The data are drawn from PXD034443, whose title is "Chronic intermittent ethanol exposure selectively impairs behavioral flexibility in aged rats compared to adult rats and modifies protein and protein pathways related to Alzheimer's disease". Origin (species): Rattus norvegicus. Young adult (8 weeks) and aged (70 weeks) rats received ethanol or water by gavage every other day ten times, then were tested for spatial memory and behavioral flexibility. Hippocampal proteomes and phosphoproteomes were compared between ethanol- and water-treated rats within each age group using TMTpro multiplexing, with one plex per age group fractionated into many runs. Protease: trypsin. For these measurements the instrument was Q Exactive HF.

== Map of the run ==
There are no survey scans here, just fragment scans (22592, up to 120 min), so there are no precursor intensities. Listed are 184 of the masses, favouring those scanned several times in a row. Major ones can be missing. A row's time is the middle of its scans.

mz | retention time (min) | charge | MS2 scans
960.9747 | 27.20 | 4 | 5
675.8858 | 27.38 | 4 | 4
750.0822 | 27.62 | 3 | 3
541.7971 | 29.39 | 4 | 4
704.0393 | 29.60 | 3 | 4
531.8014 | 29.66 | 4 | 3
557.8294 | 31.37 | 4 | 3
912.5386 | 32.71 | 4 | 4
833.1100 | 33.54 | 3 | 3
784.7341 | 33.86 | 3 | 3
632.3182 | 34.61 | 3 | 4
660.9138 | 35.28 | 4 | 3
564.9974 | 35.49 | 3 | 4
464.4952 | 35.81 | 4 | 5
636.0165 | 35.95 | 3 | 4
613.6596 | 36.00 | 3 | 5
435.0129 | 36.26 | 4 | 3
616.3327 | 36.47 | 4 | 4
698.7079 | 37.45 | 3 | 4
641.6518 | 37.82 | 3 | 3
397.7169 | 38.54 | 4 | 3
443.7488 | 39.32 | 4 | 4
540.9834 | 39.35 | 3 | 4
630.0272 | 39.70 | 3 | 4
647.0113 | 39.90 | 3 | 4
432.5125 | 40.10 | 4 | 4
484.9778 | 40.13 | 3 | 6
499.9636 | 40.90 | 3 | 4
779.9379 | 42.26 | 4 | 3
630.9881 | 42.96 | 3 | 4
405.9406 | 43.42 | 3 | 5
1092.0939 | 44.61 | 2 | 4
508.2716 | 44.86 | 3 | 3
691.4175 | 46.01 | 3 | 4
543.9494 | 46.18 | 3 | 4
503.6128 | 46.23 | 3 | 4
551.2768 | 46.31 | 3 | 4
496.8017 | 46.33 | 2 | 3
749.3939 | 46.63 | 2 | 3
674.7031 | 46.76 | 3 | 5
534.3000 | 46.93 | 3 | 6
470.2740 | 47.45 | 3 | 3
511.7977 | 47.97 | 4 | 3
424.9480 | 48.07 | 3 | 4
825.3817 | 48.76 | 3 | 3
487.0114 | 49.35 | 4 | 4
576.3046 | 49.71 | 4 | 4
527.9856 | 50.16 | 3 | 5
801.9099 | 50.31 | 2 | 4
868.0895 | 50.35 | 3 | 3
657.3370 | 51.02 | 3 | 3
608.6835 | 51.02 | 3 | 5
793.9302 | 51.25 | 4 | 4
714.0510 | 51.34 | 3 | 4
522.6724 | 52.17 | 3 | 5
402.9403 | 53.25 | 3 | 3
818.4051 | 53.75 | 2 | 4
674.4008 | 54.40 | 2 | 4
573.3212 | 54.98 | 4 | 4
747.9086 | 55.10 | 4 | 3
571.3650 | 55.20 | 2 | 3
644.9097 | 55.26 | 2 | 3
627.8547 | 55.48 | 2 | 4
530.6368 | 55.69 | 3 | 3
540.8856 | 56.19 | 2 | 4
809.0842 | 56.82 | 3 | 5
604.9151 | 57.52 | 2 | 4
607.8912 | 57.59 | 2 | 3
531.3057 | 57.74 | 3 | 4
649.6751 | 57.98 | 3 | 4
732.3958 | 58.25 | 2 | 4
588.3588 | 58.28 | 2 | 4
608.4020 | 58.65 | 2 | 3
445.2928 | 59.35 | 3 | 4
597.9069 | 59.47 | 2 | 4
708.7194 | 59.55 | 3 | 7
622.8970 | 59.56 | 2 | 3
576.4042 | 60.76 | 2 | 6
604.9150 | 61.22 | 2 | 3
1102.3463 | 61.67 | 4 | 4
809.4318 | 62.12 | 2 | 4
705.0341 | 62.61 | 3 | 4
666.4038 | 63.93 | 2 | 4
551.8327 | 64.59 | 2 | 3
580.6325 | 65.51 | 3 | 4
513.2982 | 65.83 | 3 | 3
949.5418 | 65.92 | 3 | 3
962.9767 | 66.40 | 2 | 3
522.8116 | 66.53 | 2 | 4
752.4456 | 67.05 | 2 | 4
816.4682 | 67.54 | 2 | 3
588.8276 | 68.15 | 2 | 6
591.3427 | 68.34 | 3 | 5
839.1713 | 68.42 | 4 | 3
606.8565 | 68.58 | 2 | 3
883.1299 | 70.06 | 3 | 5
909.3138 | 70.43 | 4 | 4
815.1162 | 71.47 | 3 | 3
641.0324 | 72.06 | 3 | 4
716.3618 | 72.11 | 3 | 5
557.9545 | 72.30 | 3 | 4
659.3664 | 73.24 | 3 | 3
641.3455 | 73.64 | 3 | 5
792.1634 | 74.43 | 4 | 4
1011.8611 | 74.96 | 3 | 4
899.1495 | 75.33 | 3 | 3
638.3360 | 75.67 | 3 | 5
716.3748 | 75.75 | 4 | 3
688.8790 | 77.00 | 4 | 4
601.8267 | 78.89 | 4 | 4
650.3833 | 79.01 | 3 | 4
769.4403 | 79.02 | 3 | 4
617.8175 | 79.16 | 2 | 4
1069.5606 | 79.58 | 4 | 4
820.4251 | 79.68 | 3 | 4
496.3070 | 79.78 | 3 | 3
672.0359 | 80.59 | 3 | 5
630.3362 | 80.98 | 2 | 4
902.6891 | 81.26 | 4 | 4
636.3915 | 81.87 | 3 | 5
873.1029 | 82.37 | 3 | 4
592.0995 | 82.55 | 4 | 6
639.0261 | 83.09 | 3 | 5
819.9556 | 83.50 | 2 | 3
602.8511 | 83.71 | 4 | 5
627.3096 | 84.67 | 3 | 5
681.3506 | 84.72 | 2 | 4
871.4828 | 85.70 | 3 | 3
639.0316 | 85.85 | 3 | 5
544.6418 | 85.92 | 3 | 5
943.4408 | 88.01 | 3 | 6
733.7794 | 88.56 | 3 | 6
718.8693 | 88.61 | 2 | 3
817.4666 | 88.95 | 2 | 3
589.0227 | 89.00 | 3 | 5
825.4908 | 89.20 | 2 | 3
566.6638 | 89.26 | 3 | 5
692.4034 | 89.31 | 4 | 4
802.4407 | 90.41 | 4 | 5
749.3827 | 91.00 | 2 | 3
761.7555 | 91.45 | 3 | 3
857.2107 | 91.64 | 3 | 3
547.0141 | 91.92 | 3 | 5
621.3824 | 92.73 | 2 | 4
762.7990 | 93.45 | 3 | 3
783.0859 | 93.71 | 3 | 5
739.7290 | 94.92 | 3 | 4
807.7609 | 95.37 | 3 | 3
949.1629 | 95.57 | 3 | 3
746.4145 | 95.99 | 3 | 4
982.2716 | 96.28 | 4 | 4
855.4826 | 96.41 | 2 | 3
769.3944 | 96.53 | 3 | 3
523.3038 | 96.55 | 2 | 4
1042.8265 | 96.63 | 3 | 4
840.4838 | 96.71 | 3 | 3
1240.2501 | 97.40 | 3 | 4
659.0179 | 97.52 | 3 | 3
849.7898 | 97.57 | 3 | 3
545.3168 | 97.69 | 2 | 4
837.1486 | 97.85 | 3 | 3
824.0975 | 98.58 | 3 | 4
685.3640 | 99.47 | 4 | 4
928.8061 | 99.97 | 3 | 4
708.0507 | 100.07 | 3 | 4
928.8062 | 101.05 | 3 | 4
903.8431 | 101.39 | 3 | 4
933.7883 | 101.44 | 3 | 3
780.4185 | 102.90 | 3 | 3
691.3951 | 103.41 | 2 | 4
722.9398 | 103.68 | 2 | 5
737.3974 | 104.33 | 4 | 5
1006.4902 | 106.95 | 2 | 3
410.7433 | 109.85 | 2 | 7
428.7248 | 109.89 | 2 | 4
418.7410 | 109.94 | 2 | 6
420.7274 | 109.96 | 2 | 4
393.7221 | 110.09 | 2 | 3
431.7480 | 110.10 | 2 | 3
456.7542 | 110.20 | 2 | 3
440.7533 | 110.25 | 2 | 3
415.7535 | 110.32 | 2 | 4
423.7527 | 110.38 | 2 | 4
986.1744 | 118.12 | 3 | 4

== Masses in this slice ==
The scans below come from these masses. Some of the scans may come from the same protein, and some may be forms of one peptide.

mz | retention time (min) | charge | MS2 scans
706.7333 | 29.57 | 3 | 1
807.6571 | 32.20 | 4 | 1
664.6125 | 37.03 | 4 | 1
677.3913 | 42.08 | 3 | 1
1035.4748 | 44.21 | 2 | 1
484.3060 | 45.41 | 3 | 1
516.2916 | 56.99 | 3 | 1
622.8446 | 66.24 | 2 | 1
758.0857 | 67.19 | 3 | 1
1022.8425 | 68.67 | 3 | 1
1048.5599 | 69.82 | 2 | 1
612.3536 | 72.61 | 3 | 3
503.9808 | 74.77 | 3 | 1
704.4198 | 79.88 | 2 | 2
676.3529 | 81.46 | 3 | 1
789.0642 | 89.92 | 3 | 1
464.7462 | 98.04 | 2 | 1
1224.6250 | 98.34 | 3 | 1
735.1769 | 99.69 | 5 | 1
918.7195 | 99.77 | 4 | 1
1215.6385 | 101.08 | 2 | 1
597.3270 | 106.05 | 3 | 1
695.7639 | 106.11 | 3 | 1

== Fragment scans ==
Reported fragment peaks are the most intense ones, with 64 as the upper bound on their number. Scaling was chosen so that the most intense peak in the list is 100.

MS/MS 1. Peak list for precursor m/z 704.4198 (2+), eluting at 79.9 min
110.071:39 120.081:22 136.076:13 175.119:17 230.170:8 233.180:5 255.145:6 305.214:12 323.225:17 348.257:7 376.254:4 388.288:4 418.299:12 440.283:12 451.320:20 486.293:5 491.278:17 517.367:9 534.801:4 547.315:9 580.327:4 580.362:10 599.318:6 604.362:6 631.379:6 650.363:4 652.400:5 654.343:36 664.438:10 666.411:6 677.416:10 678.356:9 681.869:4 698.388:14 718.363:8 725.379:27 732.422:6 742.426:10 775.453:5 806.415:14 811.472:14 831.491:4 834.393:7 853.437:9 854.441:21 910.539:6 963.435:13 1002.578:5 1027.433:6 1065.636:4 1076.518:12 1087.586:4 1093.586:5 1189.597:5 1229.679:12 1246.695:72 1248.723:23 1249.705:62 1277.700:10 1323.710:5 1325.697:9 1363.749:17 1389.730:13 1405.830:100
Candidate: [TMTpro]-TFIPYPLPR
Posterior probability: 0.90
Alternatives: n/a
What each peak is: 120.081 imm(F), 136.076 imm(Y), 175.119 y1, 255.145 y2-NH3, 305.214 intact tag, 666.411 b3, 742.426 y6, 1002.578 y8

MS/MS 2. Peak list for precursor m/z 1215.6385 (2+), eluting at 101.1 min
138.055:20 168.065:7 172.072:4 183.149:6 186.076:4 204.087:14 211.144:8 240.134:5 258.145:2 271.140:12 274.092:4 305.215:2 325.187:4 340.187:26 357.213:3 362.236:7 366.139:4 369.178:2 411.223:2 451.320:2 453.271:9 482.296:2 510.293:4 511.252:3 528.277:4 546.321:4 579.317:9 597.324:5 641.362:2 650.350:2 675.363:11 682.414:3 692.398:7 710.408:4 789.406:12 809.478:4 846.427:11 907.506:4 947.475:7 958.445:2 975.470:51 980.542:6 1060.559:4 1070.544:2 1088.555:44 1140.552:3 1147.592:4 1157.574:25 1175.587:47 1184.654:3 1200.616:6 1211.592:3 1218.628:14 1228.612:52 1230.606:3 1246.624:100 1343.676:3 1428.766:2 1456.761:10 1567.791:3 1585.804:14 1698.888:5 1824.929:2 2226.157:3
Candidate: [TMTpro]-GPSENGELSAPLELGSLVNGVS
Posterior probability: 0.99
Alternatives: n/a
What each peak is: 172.072 internal NG, 183.149 internal PL-CO, 211.144 internal PL, 240.134 internal LGS-H2O, 258.145 internal LGS, 271.140 internal VNG, 305.215 intact tag, 340.187 internal PLE, 357.213 internal GSLV, 362.236 b1, 411.223 internal APLE, 453.271 internal PLEL, 510.293 internal PLELG, 546.321 b3, 597.324 internal PLELGS, 675.363 b4, 789.406 b5, 846.427 b6, 947.475 a7, 958.445 b7-NH3, 975.470 b7, 1060.559 a8, 1070.544 b8-H2O, 1088.555 b8, 1147.592 a9, 1157.574 b9-H2O, 1175.587 b9, 1184.654 y12, 1218.628 a10, 1228.612 b10-H2O, 1246.624 b10, 1343.676 b11, 1428.766 a12, 1456.761 b12, 1567.791 b13-H2O, 1585.804 b13, 1698.888 b14, 1824.929 b16-H2O, 2226.157 b20

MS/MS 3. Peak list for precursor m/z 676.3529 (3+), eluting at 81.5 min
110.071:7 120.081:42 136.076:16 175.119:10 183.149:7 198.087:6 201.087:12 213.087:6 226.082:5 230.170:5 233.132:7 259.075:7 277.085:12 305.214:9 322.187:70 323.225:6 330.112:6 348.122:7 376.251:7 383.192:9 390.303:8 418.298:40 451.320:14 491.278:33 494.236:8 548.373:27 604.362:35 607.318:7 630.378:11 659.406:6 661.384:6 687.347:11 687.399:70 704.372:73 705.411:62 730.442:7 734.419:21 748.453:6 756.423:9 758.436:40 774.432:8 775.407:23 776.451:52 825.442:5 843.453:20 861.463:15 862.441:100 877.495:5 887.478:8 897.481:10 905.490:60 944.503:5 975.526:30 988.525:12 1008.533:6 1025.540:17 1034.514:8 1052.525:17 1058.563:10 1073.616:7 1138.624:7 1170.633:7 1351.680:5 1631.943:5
Candidate: [TMTpro]-ADLTAEM[Oxidation]ISAPLGDFR
Posterior probability: 0.99
Alternatives: n/a
What each peak is: 120.081 imm(F), 175.119 y1, 201.087 internal AE, 259.075 internal EM[Oxidation]-H2O, 277.085 internal EM[Oxidation], 305.214 intact tag, 322.187 y2, 330.112 internal AEM[Oxidation]-H2O, 348.122 internal AEM[Oxidation], 376.251 b1, 383.192 internal PLGD, 491.278 b2, 494.236 y4, 604.362 b3, 607.318 y5, 687.347 y6-NH3, 687.399 b4-H2O, 704.372 y6, 705.411 b4, 748.453 a5, 758.436 b5-H2O, 775.407 y7, 776.451 b5, 862.441 y8, 877.495 a6, 887.478 b6-H2O, 905.490 b6, 975.526 y9, 988.525 b7-CH4SO, 1034.514 b7-H2O, 1052.525 b7, 1058.563 y10-CH4SO

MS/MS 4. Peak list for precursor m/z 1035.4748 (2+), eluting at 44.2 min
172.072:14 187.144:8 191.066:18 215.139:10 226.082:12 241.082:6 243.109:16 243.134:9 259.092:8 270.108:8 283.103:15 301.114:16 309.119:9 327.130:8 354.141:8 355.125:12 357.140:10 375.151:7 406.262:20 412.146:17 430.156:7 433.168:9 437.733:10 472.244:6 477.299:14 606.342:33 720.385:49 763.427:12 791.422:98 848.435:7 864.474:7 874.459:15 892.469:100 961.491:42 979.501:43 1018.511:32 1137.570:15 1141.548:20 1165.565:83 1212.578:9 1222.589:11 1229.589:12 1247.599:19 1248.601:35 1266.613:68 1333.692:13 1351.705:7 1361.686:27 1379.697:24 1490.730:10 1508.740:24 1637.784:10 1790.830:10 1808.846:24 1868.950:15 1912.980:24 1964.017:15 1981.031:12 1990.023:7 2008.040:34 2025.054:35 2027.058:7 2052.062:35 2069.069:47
Candidate: [TMTpro]-TAENATSGETLEENGAGD
Posterior probability: 0.99
Alternatives: n/a
What each peak is: 172.072 internal NG, 187.144 internal TL-CO, 191.066 y2, 215.139 internal TL, 241.082 internal EE-H2O, 243.109 internal NGA, 243.134 internal LE, 259.092 internal EE, 301.114 y4-H2O, 375.151 internal TSGE, 406.262 b1, 430.156 internal EENG, 433.168 y5, 477.299 b2, 606.342 b3, 720.385 b4, 763.427 a5, 791.422 b5, 864.474 a6, 874.459 b6-H2O, 892.469 b6, 961.491 b7-H2O, 979.501 b7, 1018.511 b8-H2O, 1137.570 a9, 1165.565 b9, 1248.601 b10-H2O, 1266.613 b10, 1351.705 a11, 1361.686 b11-H2O, 1379.697 b11, 1490.730 b12-H2O, 1508.740 b12, 1637.784 b13, 1790.830 b15-H2O, 1808.846 b15

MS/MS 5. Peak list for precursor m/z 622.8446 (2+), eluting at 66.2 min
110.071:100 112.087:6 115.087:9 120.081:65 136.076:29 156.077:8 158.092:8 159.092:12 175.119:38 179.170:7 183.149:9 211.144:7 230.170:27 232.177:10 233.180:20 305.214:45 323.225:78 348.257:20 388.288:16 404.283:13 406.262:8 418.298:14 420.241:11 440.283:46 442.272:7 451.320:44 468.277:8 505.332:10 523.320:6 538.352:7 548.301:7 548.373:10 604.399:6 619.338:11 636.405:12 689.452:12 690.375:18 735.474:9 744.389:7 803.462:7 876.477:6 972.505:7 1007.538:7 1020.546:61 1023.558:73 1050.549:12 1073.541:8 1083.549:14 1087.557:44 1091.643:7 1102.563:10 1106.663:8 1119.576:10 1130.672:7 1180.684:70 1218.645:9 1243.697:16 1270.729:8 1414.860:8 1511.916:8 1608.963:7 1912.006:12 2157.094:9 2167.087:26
Candidate: [TMTpro]-FAIVM[Oxidation]MGR
Posterior probability: 0.60
Alternatives: [TMTpro]-FAIVMM[Oxidation]GR, 0.30
The doubt is over which residue is modified.
What each peak is for the leading candidate: 112.087 imm(R-NH3), 120.081 imm(F), 158.092 y1-NH3, 175.119 y1, 305.214 intact tag, 523.320 b2, 636.405 b3, 735.474 b4

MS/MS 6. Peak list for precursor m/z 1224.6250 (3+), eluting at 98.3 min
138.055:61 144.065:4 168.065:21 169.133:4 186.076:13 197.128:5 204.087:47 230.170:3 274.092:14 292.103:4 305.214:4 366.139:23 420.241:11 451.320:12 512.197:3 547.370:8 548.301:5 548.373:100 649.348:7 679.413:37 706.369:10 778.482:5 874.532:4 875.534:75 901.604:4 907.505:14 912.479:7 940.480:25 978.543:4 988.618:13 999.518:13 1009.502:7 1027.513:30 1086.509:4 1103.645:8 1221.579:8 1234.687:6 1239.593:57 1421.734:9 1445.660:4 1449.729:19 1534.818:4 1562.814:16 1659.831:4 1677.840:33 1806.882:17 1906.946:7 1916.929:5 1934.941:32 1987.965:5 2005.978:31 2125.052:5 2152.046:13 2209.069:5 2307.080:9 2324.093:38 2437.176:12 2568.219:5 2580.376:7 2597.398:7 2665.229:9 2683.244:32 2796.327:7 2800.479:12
Candidate: [TMTpro]-N[Deamidated]GATGPHSPDPLLDEQAFGDLMDLPVMPK[TMTpro]
Posterior probability: 0.99
Alternatives: n/a
What each peak is: 169.133 internal PV-CO, 197.128 internal PV, 305.214 intact tag, 420.241 b1, 451.320 y1, 548.301 b3, 548.373 y2, 649.348 b4, 679.413 y3, 706.369 b5, 778.482 y4, 875.534 y5, 940.480 b7, 988.618 y6, 999.518 a8, 1009.502 b8-H2O, 1027.513 b8, 1103.645 y7, 1221.579 b10-H2O, 1234.687 y8, 1239.593 b10, 1421.734 a12, 1449.729 b12, 1534.818 a13, 1562.814 b13, 1659.831 b14-H2O, 1677.840 b14, 1806.882 b15, 1906.946 a16, 1916.929 b16-H2O, 1934.941 b16, 1987.965 b17-H2O, 2005.978 b17, 2307.080 b20-H2O

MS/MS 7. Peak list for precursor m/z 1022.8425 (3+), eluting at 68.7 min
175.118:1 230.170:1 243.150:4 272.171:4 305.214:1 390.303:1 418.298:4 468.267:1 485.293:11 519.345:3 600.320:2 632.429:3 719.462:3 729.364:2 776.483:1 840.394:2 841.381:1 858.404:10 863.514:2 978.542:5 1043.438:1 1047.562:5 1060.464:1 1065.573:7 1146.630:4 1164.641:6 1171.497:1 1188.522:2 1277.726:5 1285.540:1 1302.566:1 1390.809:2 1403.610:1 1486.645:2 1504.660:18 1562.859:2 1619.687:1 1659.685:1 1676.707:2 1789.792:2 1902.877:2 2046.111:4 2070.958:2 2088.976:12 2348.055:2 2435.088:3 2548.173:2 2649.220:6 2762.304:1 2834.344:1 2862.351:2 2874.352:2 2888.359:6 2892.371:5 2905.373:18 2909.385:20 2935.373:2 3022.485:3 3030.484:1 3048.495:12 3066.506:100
Candidate: [TMTpro]-LTLSGSDSVILGDTTNGASDEEDGRPR
Posterior probability: 0.99
Alternatives: n/a
What each peak is: 175.118 y1, 243.150 y4(2+), 272.171 y2, 305.214 intact tag, 390.303 a1, 418.298 b1, 468.267 y4-NH3, 485.293 y4, 519.345 b2, 600.320 y5, 632.429 b3, 719.462 b4, 729.364 y6, 776.483 b5, 840.394 y7-H2O, 841.381 y7-NH3, 858.404 y7, 863.514 b6, 978.542 b7, 1043.438 y9-NH3, 1047.562 b8-H2O, 1060.464 y9, 1065.573 b8, 1146.630 b9-H2O, 1164.641 b9, 1171.497 y11-NH3, 1188.522 y11, 1277.726 b10, 1285.540 y12-NH3, 1302.566 y12, 1390.809 b11, 1403.610 y13, 1486.645 y14-H2O, 1504.660 y14, 1562.859 b13, 1619.687 y15, 1659.685 y16-NH3, 1676.707 y16, 1789.792 y17, 1902.877 y18, 2070.958 y20-H2O, 2088.976 y20, 2348.055 y23, 2435.088 y24, 2548.173 y25, 2649.220 y26, 3066.506 precursor

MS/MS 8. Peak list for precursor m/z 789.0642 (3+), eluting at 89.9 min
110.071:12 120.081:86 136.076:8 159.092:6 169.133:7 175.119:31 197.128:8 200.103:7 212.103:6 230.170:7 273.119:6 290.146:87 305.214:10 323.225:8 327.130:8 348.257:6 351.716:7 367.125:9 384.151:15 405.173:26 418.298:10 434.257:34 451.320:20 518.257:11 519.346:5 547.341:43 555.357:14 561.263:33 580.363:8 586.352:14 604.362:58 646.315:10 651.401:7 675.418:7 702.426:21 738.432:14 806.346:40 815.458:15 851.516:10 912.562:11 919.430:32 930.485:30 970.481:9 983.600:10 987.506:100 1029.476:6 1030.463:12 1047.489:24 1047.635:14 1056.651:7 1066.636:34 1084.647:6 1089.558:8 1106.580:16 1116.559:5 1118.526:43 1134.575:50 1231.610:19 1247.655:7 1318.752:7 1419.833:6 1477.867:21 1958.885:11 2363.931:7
Candidate: [TMTpro]-EIGPNDGFLAQLC[Carbamidomethyl]QLN[Deamidated]DR
Posterior probability: 0.99
Alternatives: n/a
What each peak is: 120.081 imm(F), 175.119 y1, 200.103 internal AQ, 212.103 internal PN, 273.119 y2-NH3, 290.146 y2, 305.214 intact tag, 327.130 internal PND, 384.151 internal GPND, 405.173 y3, 434.257 b1, 518.257 y4, 519.346 a2, 547.341 b2, 586.352 b3-H2O, 604.362 b3, 646.315 y5, 806.346 y6, 815.458 b5, 919.430 y7, 930.485 b6, 970.481 b7-NH3, 987.506 b7, 1029.476 y8-H2O, 1030.463 y8-NH3, 1047.489 y8, 1106.580 a8, 1116.559 b8-H2O, 1118.526 y9, 1134.575 b8, 1231.610 y10, 1247.655 b9

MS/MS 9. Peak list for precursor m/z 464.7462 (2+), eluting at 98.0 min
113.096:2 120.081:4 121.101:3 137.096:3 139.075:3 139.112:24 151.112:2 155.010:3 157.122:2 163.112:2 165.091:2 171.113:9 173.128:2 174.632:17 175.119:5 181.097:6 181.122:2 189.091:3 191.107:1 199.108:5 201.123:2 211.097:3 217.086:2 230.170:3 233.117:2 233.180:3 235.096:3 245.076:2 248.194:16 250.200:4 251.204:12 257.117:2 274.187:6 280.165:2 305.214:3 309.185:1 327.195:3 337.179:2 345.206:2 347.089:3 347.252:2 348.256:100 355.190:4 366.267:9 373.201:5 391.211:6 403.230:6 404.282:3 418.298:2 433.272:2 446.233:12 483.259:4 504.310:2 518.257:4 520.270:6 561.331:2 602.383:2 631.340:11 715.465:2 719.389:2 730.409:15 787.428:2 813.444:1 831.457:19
Candidate: unassigned

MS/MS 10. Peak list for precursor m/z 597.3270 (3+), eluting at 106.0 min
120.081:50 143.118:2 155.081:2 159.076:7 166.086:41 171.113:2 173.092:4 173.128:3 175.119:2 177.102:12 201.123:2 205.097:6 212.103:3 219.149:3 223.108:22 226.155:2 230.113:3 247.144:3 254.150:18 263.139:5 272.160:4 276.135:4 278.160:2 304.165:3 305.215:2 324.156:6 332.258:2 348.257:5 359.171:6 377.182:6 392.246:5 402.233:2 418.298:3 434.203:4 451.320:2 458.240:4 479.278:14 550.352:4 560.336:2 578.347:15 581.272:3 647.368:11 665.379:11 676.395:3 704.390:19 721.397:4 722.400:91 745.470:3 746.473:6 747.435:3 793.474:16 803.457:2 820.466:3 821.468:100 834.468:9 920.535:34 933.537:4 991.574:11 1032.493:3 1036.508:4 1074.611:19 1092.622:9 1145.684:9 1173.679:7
Candidate: [TMTpro]-SSVSGVVATVFGATGF
Posterior probability: 0.99
Alternatives: n/a
What each peak is: 120.081 imm(F), 143.118 internal VA-CO, 155.081 internal AT-H2O, 159.076 internal TG, 166.086 y1, 171.113 internal VA, 173.092 internal AT, 173.128 internal TV-CO, 201.123 internal TV, 205.097 y2-H2O, 212.103 internal GAT-H2O, 219.149 internal VF-CO, 223.108 y2, 230.113 internal GAT, 247.144 internal VF, 254.150 internal VAT-H2O, 272.160 internal VAT, 276.135 internal FGA, 304.165 internal VFG, 305.215 intact tag, 324.156 y3, 377.182 y4-H2O, 392.246 b1, 434.203 y5-H2O, 479.278 b2, 550.352 a3, 560.336 b3-H2O, 578.347 b3, 581.272 y6-H2O, 647.368 b4-H2O, 665.379 b4, 704.390 b5-H2O, 722.400 b5, 793.474 a6, 803.457 b6-H2O, 821.468 b6, 920.535 b7, 991.574 b8, 1074.611 b9-H2O, 1092.622 b9, 1173.679 b10-H2O

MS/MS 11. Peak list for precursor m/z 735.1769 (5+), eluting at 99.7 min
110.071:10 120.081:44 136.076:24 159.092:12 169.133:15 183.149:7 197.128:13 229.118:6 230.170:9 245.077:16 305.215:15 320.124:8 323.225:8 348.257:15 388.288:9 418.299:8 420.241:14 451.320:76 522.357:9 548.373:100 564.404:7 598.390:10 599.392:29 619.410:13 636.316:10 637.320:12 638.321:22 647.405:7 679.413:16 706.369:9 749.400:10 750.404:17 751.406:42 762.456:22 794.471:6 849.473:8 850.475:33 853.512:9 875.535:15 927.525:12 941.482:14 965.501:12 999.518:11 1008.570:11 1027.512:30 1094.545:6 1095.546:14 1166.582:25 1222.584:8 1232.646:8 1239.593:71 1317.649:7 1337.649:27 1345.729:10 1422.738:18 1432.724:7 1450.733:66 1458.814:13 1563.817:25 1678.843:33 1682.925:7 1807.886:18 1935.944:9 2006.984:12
Same neutral mass as scan 6, at another charge. Shared peaks include that scan's b1, b5, b8, b10, y1, y2, y3 and y5.
Candidate: [TMTpro]-N[Deamidated]GATGPHSPDPLLDEQAFGDLMDLPVMPK[TMTpro]
Posterior probability: 0.90
Alternatives: n/a
What each peak is: 110.071 imm(H), 120.081 imm(F), 305.215 intact tag, 320.124 internal FGD, 420.241 b1, 451.320 y1, 548.373 y2, 679.413 y3, 706.369 b5, 751.406 y11-H2O(2+), 875.535 y5, 999.518 a8, 1027.512 b8, 1239.593 b10

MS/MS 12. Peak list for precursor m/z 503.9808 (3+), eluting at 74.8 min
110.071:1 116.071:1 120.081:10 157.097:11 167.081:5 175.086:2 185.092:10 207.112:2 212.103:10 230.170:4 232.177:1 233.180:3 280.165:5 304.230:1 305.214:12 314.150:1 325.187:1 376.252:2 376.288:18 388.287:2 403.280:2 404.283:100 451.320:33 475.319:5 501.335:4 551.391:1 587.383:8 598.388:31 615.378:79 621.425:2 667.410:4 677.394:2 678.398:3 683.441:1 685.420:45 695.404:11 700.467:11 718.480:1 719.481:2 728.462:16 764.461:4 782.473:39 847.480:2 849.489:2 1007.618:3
Candidate: [TMTpro]-VPNLPSFK[TMTpro]
Posterior probability: 0.99
Alternatives: n/a
What each peak is: 120.081 imm(F), 157.097 internal PS-CO, 167.081 internal PS-H2O, 185.092 internal PS, 212.103 internal PN, 305.214 intact tag, 325.187 internal PNL, 376.288 a1, 404.283 b1, 451.320 y1, 501.335 b2, 587.383 a3, 598.388 y2, 615.378 b3, 667.410 y3-H2O, 685.420 y3, 700.467 a4, 728.462 b4, 764.461 y4-H2O, 782.473 y4

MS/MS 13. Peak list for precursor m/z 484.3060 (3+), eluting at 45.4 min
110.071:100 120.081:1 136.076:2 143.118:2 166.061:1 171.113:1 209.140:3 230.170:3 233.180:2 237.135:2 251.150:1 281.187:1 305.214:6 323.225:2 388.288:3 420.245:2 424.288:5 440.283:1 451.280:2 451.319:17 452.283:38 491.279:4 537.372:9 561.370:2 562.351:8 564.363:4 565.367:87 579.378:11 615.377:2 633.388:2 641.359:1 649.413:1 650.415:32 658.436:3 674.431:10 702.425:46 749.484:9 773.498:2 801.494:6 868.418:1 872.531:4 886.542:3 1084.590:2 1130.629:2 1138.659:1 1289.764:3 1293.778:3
Candidate: [TMTpro]-FIHVAQK[TMTpro]
Posterior probability: 0.99
Alternatives: n/a
What each peak is: 110.071 imm(H), 120.081 imm(F), 143.118 internal VA-CO, 171.113 internal VA, 209.140 internal HV-CO, 237.135 internal HV, 251.150 internal IH, 305.214 intact tag, 424.288 a1, 451.319 y1, 452.283 b1, 537.372 a2, 561.370 y2-H2O, 562.351 y2-NH3, 565.367 b2, 579.378 y2, 633.388 y3-NH3, 650.415 y3, 674.431 a3, 702.425 b3, 749.484 y4, 773.498 a4, 801.494 b4, 872.531 b5, 886.542 y5

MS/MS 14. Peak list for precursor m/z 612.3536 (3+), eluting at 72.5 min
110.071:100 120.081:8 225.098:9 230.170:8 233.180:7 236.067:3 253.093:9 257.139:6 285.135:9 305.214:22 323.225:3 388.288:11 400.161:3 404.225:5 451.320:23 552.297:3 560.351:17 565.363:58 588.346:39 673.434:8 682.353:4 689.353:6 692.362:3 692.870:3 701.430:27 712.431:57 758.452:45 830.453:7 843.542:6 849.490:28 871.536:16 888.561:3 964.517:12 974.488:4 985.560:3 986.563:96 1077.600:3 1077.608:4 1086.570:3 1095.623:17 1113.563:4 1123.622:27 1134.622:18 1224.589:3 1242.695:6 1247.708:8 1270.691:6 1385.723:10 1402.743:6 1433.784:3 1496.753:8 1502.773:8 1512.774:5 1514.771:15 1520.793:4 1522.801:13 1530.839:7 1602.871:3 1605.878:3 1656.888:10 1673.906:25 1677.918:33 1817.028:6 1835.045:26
Candidate: [TMTpro]-PWLGLDHFNK[TMTpro]
Posterior probability: 0.99
Alternatives: n/a
What each peak is: 110.071 imm(H), 120.081 imm(F), 225.098 internal DH-CO, 253.093 internal DH, 257.139 internal HF-CO, 285.135 internal HF, 305.214 intact tag, 400.161 internal DHF, 451.320 y1, 560.351 a2, 565.363 y2, 588.346 b2, 673.434 a3, 692.870 b9(2+), 701.430 b3, 712.431 y3, 758.452 b4, 843.542 a5, 849.490 y4, 871.536 b5, 964.517 y5, 986.563 b6, 1077.600 y6, 1095.623 a7, 1123.622 b7, 1134.622 y7, 1242.695 a8, 1247.708 y8, 1270.691 b8, 1433.784 y9, 1835.045 precursor

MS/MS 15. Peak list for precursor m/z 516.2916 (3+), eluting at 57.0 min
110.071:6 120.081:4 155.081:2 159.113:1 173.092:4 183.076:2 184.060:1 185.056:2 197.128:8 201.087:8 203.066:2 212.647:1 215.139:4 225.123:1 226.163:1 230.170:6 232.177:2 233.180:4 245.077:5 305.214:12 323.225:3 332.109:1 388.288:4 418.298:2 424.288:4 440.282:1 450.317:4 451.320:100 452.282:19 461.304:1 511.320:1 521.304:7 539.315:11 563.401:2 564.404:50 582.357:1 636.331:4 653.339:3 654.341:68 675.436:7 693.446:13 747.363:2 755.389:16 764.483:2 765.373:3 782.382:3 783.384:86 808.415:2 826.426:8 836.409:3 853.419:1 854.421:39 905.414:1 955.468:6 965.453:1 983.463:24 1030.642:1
Candidate: [TMTpro]-FSDEAELK[TMTpro]
Posterior probability: 0.99
Alternatives: n/a
What each peak is: 120.081 imm(F), 173.092 internal EA-CO, 183.076 internal EA-H2O, 185.056 internal SD-H2O, 201.087 internal EA, 203.066 internal SD, 226.163 y1(2+), 245.077 internal DE, 305.214 intact tag, 332.109 internal SDE, 424.288 a1, 451.320 y1, 452.282 b1, 511.320 a2, 521.304 b2-H2O, 539.315 b2, 564.404 y2, 636.331 b3-H2O, 654.341 b3, 675.436 y3-H2O, 693.446 y3, 755.389 a4, 764.483 y4, 765.373 b4-H2O, 783.384 b4, 826.426 a5, 836.409 b5-H2O, 854.421 b5, 955.468 a6, 965.453 b6-H2O, 983.463 b6

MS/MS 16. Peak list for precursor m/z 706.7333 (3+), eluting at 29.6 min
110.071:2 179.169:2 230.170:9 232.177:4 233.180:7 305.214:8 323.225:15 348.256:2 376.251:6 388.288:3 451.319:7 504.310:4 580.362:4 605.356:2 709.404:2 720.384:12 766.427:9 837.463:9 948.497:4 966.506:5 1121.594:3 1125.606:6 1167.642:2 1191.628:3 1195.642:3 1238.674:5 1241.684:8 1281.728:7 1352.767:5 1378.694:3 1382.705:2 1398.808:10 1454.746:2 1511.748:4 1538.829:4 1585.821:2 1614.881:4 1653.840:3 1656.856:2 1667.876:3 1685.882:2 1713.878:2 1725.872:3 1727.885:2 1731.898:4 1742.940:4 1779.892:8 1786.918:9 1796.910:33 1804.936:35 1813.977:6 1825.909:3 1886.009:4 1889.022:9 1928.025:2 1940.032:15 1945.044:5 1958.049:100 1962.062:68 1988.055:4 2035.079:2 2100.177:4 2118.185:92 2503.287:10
Candidate: [TMTpro]-AQTDK[TMTpro]EAGEEK[TMTpro]
Posterior probability: 0.99
Alternatives: n/a
What each peak is: 305.214 intact tag, 348.256 a1, 376.251 b1, 451.319 y1, 504.310 b2, 580.362 y2, 605.356 b3, 709.404 y3, 720.384 b4, 766.427 y4, 837.463 y5, 948.497 y6-H2O, 966.506 y6, 1281.728 b6, 1352.767 b7, 1398.808 y7, 1538.829 b9, 1614.881 y9, 1667.876 b10, 1742.940 y10, 2118.185 precursor

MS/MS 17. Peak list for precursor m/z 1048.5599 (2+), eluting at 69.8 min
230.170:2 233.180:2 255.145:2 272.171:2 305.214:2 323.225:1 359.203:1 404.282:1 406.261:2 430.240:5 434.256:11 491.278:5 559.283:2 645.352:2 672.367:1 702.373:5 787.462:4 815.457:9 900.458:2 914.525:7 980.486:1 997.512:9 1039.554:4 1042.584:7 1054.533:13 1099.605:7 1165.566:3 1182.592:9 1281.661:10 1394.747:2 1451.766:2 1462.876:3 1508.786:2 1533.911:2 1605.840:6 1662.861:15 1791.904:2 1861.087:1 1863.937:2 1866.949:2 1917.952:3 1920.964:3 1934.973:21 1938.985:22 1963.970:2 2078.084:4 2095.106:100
Candidate: [TMTpro]-EGPGGIVQGPPMLEASPR
Posterior probability: 0.99
Alternatives: n/a
What each peak is: 255.145 y2-NH3, 272.171 y2, 305.214 intact tag, 359.203 y3, 406.261 a1, 430.240 y4, 434.256 b1, 491.278 b2, 559.283 y5, 645.352 b4, 672.367 y6, 702.373 b5, 787.462 a6, 815.457 b6, 900.458 y8, 914.525 b7, 980.486 y9-NH3, 997.512 y9, 1039.554 precursor-H2O(2+), 1042.584 b8, 1054.533 y10, 1099.605 b9, 1165.566 y11-NH3, 1182.592 y11, 1281.661 y12, 1394.747 y13, 1451.766 y14, 1508.786 y15, 1605.840 y16, 1662.861 y17

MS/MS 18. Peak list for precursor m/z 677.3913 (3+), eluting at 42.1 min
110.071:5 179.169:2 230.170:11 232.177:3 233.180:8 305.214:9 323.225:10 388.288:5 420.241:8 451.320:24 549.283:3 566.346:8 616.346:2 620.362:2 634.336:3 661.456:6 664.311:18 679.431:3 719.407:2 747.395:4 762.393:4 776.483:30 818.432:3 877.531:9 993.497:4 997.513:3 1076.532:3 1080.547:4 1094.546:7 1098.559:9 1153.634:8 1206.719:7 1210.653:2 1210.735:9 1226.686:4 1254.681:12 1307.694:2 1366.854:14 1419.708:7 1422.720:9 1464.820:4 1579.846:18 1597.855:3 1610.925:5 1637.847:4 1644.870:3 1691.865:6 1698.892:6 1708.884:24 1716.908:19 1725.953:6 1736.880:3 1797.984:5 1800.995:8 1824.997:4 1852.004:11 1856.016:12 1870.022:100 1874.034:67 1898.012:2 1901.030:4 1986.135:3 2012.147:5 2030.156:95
Candidate: [TMTpro]-DEDGK[TMTpro]TPLDK[TMTpro]
Posterior probability: 0.99
Alternatives: n/a
What each peak is: 305.214 intact tag, 420.241 b1, 451.320 y1, 549.283 b2, 566.346 y2, 664.311 b3, 679.431 y3, 776.483 y4, 877.531 y5, 1153.634 b5, 1226.686 a6, 1254.681 b6, 1366.854 y7, 1464.820 b8, 1579.846 b9, 1610.925 y9, 2030.156 precursor

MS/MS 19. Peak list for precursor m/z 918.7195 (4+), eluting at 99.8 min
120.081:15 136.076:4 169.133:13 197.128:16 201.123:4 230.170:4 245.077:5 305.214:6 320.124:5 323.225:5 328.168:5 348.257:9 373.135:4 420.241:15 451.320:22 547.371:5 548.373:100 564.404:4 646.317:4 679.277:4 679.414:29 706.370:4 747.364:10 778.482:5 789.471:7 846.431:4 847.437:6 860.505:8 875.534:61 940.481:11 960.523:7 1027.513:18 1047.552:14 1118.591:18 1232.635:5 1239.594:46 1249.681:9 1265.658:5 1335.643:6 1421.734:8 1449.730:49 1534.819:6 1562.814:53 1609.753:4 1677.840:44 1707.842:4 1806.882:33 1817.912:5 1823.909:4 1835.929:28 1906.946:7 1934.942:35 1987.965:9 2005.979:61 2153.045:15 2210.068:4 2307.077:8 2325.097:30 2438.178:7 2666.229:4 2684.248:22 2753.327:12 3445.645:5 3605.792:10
Same neutral mass as scan 11, in a different charge state and at about the same time. Recurring here: scan 11's b1, b5, b8, b10, y1, y2, y3 and y5.
Candidate: [TMTpro]-N[Deamidated]GATGPHSPDPLLDEQAFGDLMDLPVMPK[TMTpro]
Posterior probability: 0.99
Alternatives: n/a
What each peak is: 120.081 imm(F), 169.133 internal PV-CO, 197.128 internal PV, 245.077 internal DE, 305.214 intact tag, 320.124 internal FGD, 328.168 internal PVM, 373.135 internal DEQ, 420.241 b1, 451.320 y1, 548.373 y2, 679.414 y3, 706.370 b5, 778.482 y4, 875.534 y5, 940.481 b7, 1027.513 b8, 1239.594 b10, 1265.658 y20-H2O(2+), 1421.734 a12, 1449.730 b12, 1534.819 a13, 1562.814 b13, 1677.840 b14, 1806.882 b15, 1906.946 a16, 1934.942 b16, 1987.965 b17-H2O, 2005.979 b17, 2153.045 b18, 2210.068 b19, 2307.077 b20-H2O, 2325.097 b20, 2438.178 b21, 2666.229 b23-H2O, 2684.248 b23

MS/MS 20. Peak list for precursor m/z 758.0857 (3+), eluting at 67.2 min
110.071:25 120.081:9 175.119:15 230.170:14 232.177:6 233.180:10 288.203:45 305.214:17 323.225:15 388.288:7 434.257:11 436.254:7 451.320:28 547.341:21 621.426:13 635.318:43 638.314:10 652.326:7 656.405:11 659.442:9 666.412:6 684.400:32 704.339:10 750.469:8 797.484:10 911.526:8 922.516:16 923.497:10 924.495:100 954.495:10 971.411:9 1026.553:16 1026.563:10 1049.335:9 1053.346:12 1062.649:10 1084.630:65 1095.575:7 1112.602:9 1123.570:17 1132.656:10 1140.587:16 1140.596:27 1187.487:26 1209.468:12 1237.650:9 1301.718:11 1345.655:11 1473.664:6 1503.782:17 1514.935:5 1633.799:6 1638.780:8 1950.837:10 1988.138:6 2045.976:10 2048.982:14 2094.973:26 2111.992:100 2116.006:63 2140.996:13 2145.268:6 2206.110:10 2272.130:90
Candidate: [TMTpro]-ELHLNDNPLGDEGLK[TMTpro]
Posterior probability: 0.99
Alternatives: n/a
What each peak is: 110.071 imm(H), 305.214 intact tag, 434.257 b1, 451.320 y1, 547.341 b2, 621.426 y3, 656.405 a3, 684.400 b3, 750.469 y4, 797.484 b4, 911.526 b5, 922.516 y6, 1026.553 b6, 1112.602 a7, 1123.570 b7-NH3, 1132.656 y8, 1140.596 b7, 1237.650 b8

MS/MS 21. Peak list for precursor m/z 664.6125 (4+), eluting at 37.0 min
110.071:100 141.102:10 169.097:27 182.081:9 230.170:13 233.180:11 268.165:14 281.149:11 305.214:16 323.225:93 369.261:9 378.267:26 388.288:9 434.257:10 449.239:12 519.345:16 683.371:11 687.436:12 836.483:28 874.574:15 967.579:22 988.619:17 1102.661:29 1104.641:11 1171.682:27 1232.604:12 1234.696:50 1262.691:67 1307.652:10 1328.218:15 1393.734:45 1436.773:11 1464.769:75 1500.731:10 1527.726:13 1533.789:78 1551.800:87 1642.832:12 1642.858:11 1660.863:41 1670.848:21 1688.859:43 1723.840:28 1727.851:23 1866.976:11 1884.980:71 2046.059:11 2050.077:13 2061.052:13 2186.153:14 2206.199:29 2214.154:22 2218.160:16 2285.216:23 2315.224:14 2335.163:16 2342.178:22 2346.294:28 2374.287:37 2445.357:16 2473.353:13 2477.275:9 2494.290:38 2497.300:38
Candidate: unidentified

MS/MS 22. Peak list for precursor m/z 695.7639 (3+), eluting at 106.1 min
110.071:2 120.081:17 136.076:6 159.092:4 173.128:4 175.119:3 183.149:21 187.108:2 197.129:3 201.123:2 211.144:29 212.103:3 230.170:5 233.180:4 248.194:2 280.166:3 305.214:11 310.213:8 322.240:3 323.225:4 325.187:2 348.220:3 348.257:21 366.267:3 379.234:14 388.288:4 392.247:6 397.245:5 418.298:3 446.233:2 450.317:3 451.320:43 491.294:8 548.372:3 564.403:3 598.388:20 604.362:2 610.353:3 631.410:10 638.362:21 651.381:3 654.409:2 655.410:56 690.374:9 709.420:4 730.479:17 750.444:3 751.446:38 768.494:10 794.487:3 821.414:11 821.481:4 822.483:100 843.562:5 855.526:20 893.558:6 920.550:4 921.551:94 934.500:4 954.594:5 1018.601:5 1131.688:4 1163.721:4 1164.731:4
Candidate: [TMTpro]-WFLAVPLVSLGFK[TMTpro]
Posterior probability: 0.99
Alternatives: n/a
What each peak is: 120.081 imm(F), 159.092 imm(W), 173.128 internal SL-CO, 183.149 internal PL-CO, 187.108 internal VS, 197.129 internal VP, 201.123 internal SL, 211.144 internal PL, 305.214 intact tag, 310.213 internal VPL, 397.245 internal PLVS, 451.320 y1, 491.294 b1, 598.388 y2, 638.362 b2, 655.410 y3, 751.446 b3, 768.494 y4, 794.487 a4, 822.483 b4, 855.526 y5, 893.558 a5, 921.551 b5, 954.594 y6, 1018.601 b6, 1131.688 b7, 1164.731 y8

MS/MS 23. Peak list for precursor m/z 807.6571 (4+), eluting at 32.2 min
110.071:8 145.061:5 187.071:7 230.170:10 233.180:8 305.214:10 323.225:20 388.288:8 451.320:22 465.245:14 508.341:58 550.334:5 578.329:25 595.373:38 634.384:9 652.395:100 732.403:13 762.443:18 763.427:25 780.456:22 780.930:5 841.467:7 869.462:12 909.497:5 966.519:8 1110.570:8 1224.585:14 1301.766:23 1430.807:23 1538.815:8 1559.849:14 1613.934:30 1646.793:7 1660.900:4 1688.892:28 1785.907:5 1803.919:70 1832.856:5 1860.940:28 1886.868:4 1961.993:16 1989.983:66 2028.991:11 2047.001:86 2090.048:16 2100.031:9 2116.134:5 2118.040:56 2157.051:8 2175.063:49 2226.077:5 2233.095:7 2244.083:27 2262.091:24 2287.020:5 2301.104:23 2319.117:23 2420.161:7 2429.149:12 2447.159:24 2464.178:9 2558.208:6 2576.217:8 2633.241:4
Candidate: [TMTpro]-C[Carbamidomethyl]LPGHK[TMTpro]EEEDGEGAGSGEQGSGK[TMTpro]
Posterior probability: 0.99
Alternatives: n/a
What each peak is: 110.071 imm(H), 145.061 internal GS, 187.071 internal GE, 305.214 intact tag, 451.320 y1, 465.245 b1, 508.341 y2, 550.334 a2, 578.329 b2, 595.373 y3, 634.384 y4-H2O, 652.395 y4, 732.403 b4, 762.443 y5-H2O, 763.427 y5-NH3, 780.456 y5, 841.467 a5, 869.462 b5, 909.497 y6, 966.519 y7, 1110.570 y9, 1224.585 b18(2+), 1301.766 b6, 1430.807 b7, 1559.849 b8, 1660.900 a9, 1688.892 b9, 1785.907 b10-H2O, 1803.919 b10, 1860.940 b11, 1961.993 a12, 1989.983 b12, 2028.991 b13-H2O, 2047.001 b13, 2090.048 a14, 2100.031 b14-H2O, 2118.040 b14, 2157.051 b15-H2O, 2175.063 b15, 2244.083 b16-H2O, 2262.091 b16, 2301.104 b17-H2O, 2319.117 b17, 2558.208 b19-H2O, 2576.217 b19, 2633.241 b20

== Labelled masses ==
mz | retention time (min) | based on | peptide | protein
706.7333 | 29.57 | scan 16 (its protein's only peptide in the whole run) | [TMTpro]-AQTDK[TMTpro]EAGEEK[TMTpro] | Tex2 (rests on one peptide)
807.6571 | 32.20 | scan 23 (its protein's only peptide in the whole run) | [TMTpro]-C[Carbamidomethyl]LPGHK[TMTpro]EEEDGEGAGSGEQGSGK[TMTpro] | Esrra (rests on one peptide)
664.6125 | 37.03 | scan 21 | unknown | -
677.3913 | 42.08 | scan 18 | [TMTpro]-DEDGK[TMTpro]TPLDK[TMTpro] | Hectd1
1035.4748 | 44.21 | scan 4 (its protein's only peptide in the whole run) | [TMTpro]-TAENATSGETLEENGAGD | Pa2g4 (rests on one peptide)
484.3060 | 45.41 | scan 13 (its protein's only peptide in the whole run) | [TMTpro]-FIHVAQK[TMTpro] | Rasgrp1 (rests on one peptide)
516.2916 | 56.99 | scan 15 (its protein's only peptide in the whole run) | [TMTpro]-FSDEAELK[TMTpro] | Neo1 (rests on one peptide)
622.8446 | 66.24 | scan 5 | [TMTpro]-FAIVM[Oxidation]MGR (site uncertain) | Usp7
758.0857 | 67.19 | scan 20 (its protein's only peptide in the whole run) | [TMTpro]-ELHLNDNPLGDEGLK[TMTpro] | Rnh1 (rests on one peptide)
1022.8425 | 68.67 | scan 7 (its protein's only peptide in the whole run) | [TMTpro]-LTLSGSDSVILGDTTNGASDEEDGRPR | Serinc3 (rests on one peptide)
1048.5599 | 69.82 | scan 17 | [TMTpro]-EGPGGIVQGPPMLEASPR | Cdc42ep4
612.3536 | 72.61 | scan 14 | [TMTpro]-PWLGLDHFNK[TMTpro] | Usp7
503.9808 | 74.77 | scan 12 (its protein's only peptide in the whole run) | [TMTpro]-VPNLPSFK[TMTpro] | Ap3s1 (rests on one peptide)
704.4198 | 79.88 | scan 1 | [TMTpro]-TFIPYPLPR | Ndufa9
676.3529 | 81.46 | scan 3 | [TMTpro]-ADLTAEM[Oxidation]ISAPLGDFR | Cdc42ep4
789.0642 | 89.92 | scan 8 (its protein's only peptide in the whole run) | [TMTpro]-EIGPNDGFLAQLC[Carbamidomethyl]QLN[Deamidated]DR | Dusp3 (rests on one peptide)
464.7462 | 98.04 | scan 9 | unknown | -
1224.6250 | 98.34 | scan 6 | [TMTpro]-N[Deamidated]GATGPHSPDPLLDEQAFGDLMDLPVMPK[TMTpro] | Cdc42ep4
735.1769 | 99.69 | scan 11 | [TMTpro]-N[Deamidated]GATGPHSPDPLLDEQAFGDLMDLPVMPK[TMTpro] | Cdc42ep4
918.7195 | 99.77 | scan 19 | [TMTpro]-N[Deamidated]GATGPHSPDPLLDEQAFGDLMDLPVMPK[TMTpro] | Cdc42ep4
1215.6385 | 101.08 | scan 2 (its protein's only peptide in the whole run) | [TMTpro]-GPSENGELSAPLELGSLVNGVS | Fxr2 (rests on one peptide)
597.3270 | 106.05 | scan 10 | [TMTpro]-SSVSGVVATVFGATGF | Ndufa9
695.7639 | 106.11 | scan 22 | [TMTpro]-WFLAVPLVSLGFK[TMTpro] | Ndufa9

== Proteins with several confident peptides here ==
- Scans 1, 10 and 22: 3 peptides of NADH dehydrogenase [ubiquinone] 1 alpha subcomplex subunit 9, mitochondrial (Ndufa9, Q5BK63). These scans cover residues 49-64, 222-234 and 287-295 of its 377 residues.
- Scans 3, 6, 11, 17 and 19: 3 peptides of CDC42 effector protein (Rho GTPase binding) 4 (Predicted), isoform CRA_a (Cdc42ep4, A0A8I5Y758). These scans cover residues 20-35, 158-186 and 238-255 of its 350 residues.
- Scans 5 and 14: 2 peptides of Ubiquitin carboxyl-terminal hydrolase 7 (Usp7, Q4VSI4). These scans cover residues 1041-1048 and 1076-1085 of its 1103 residues.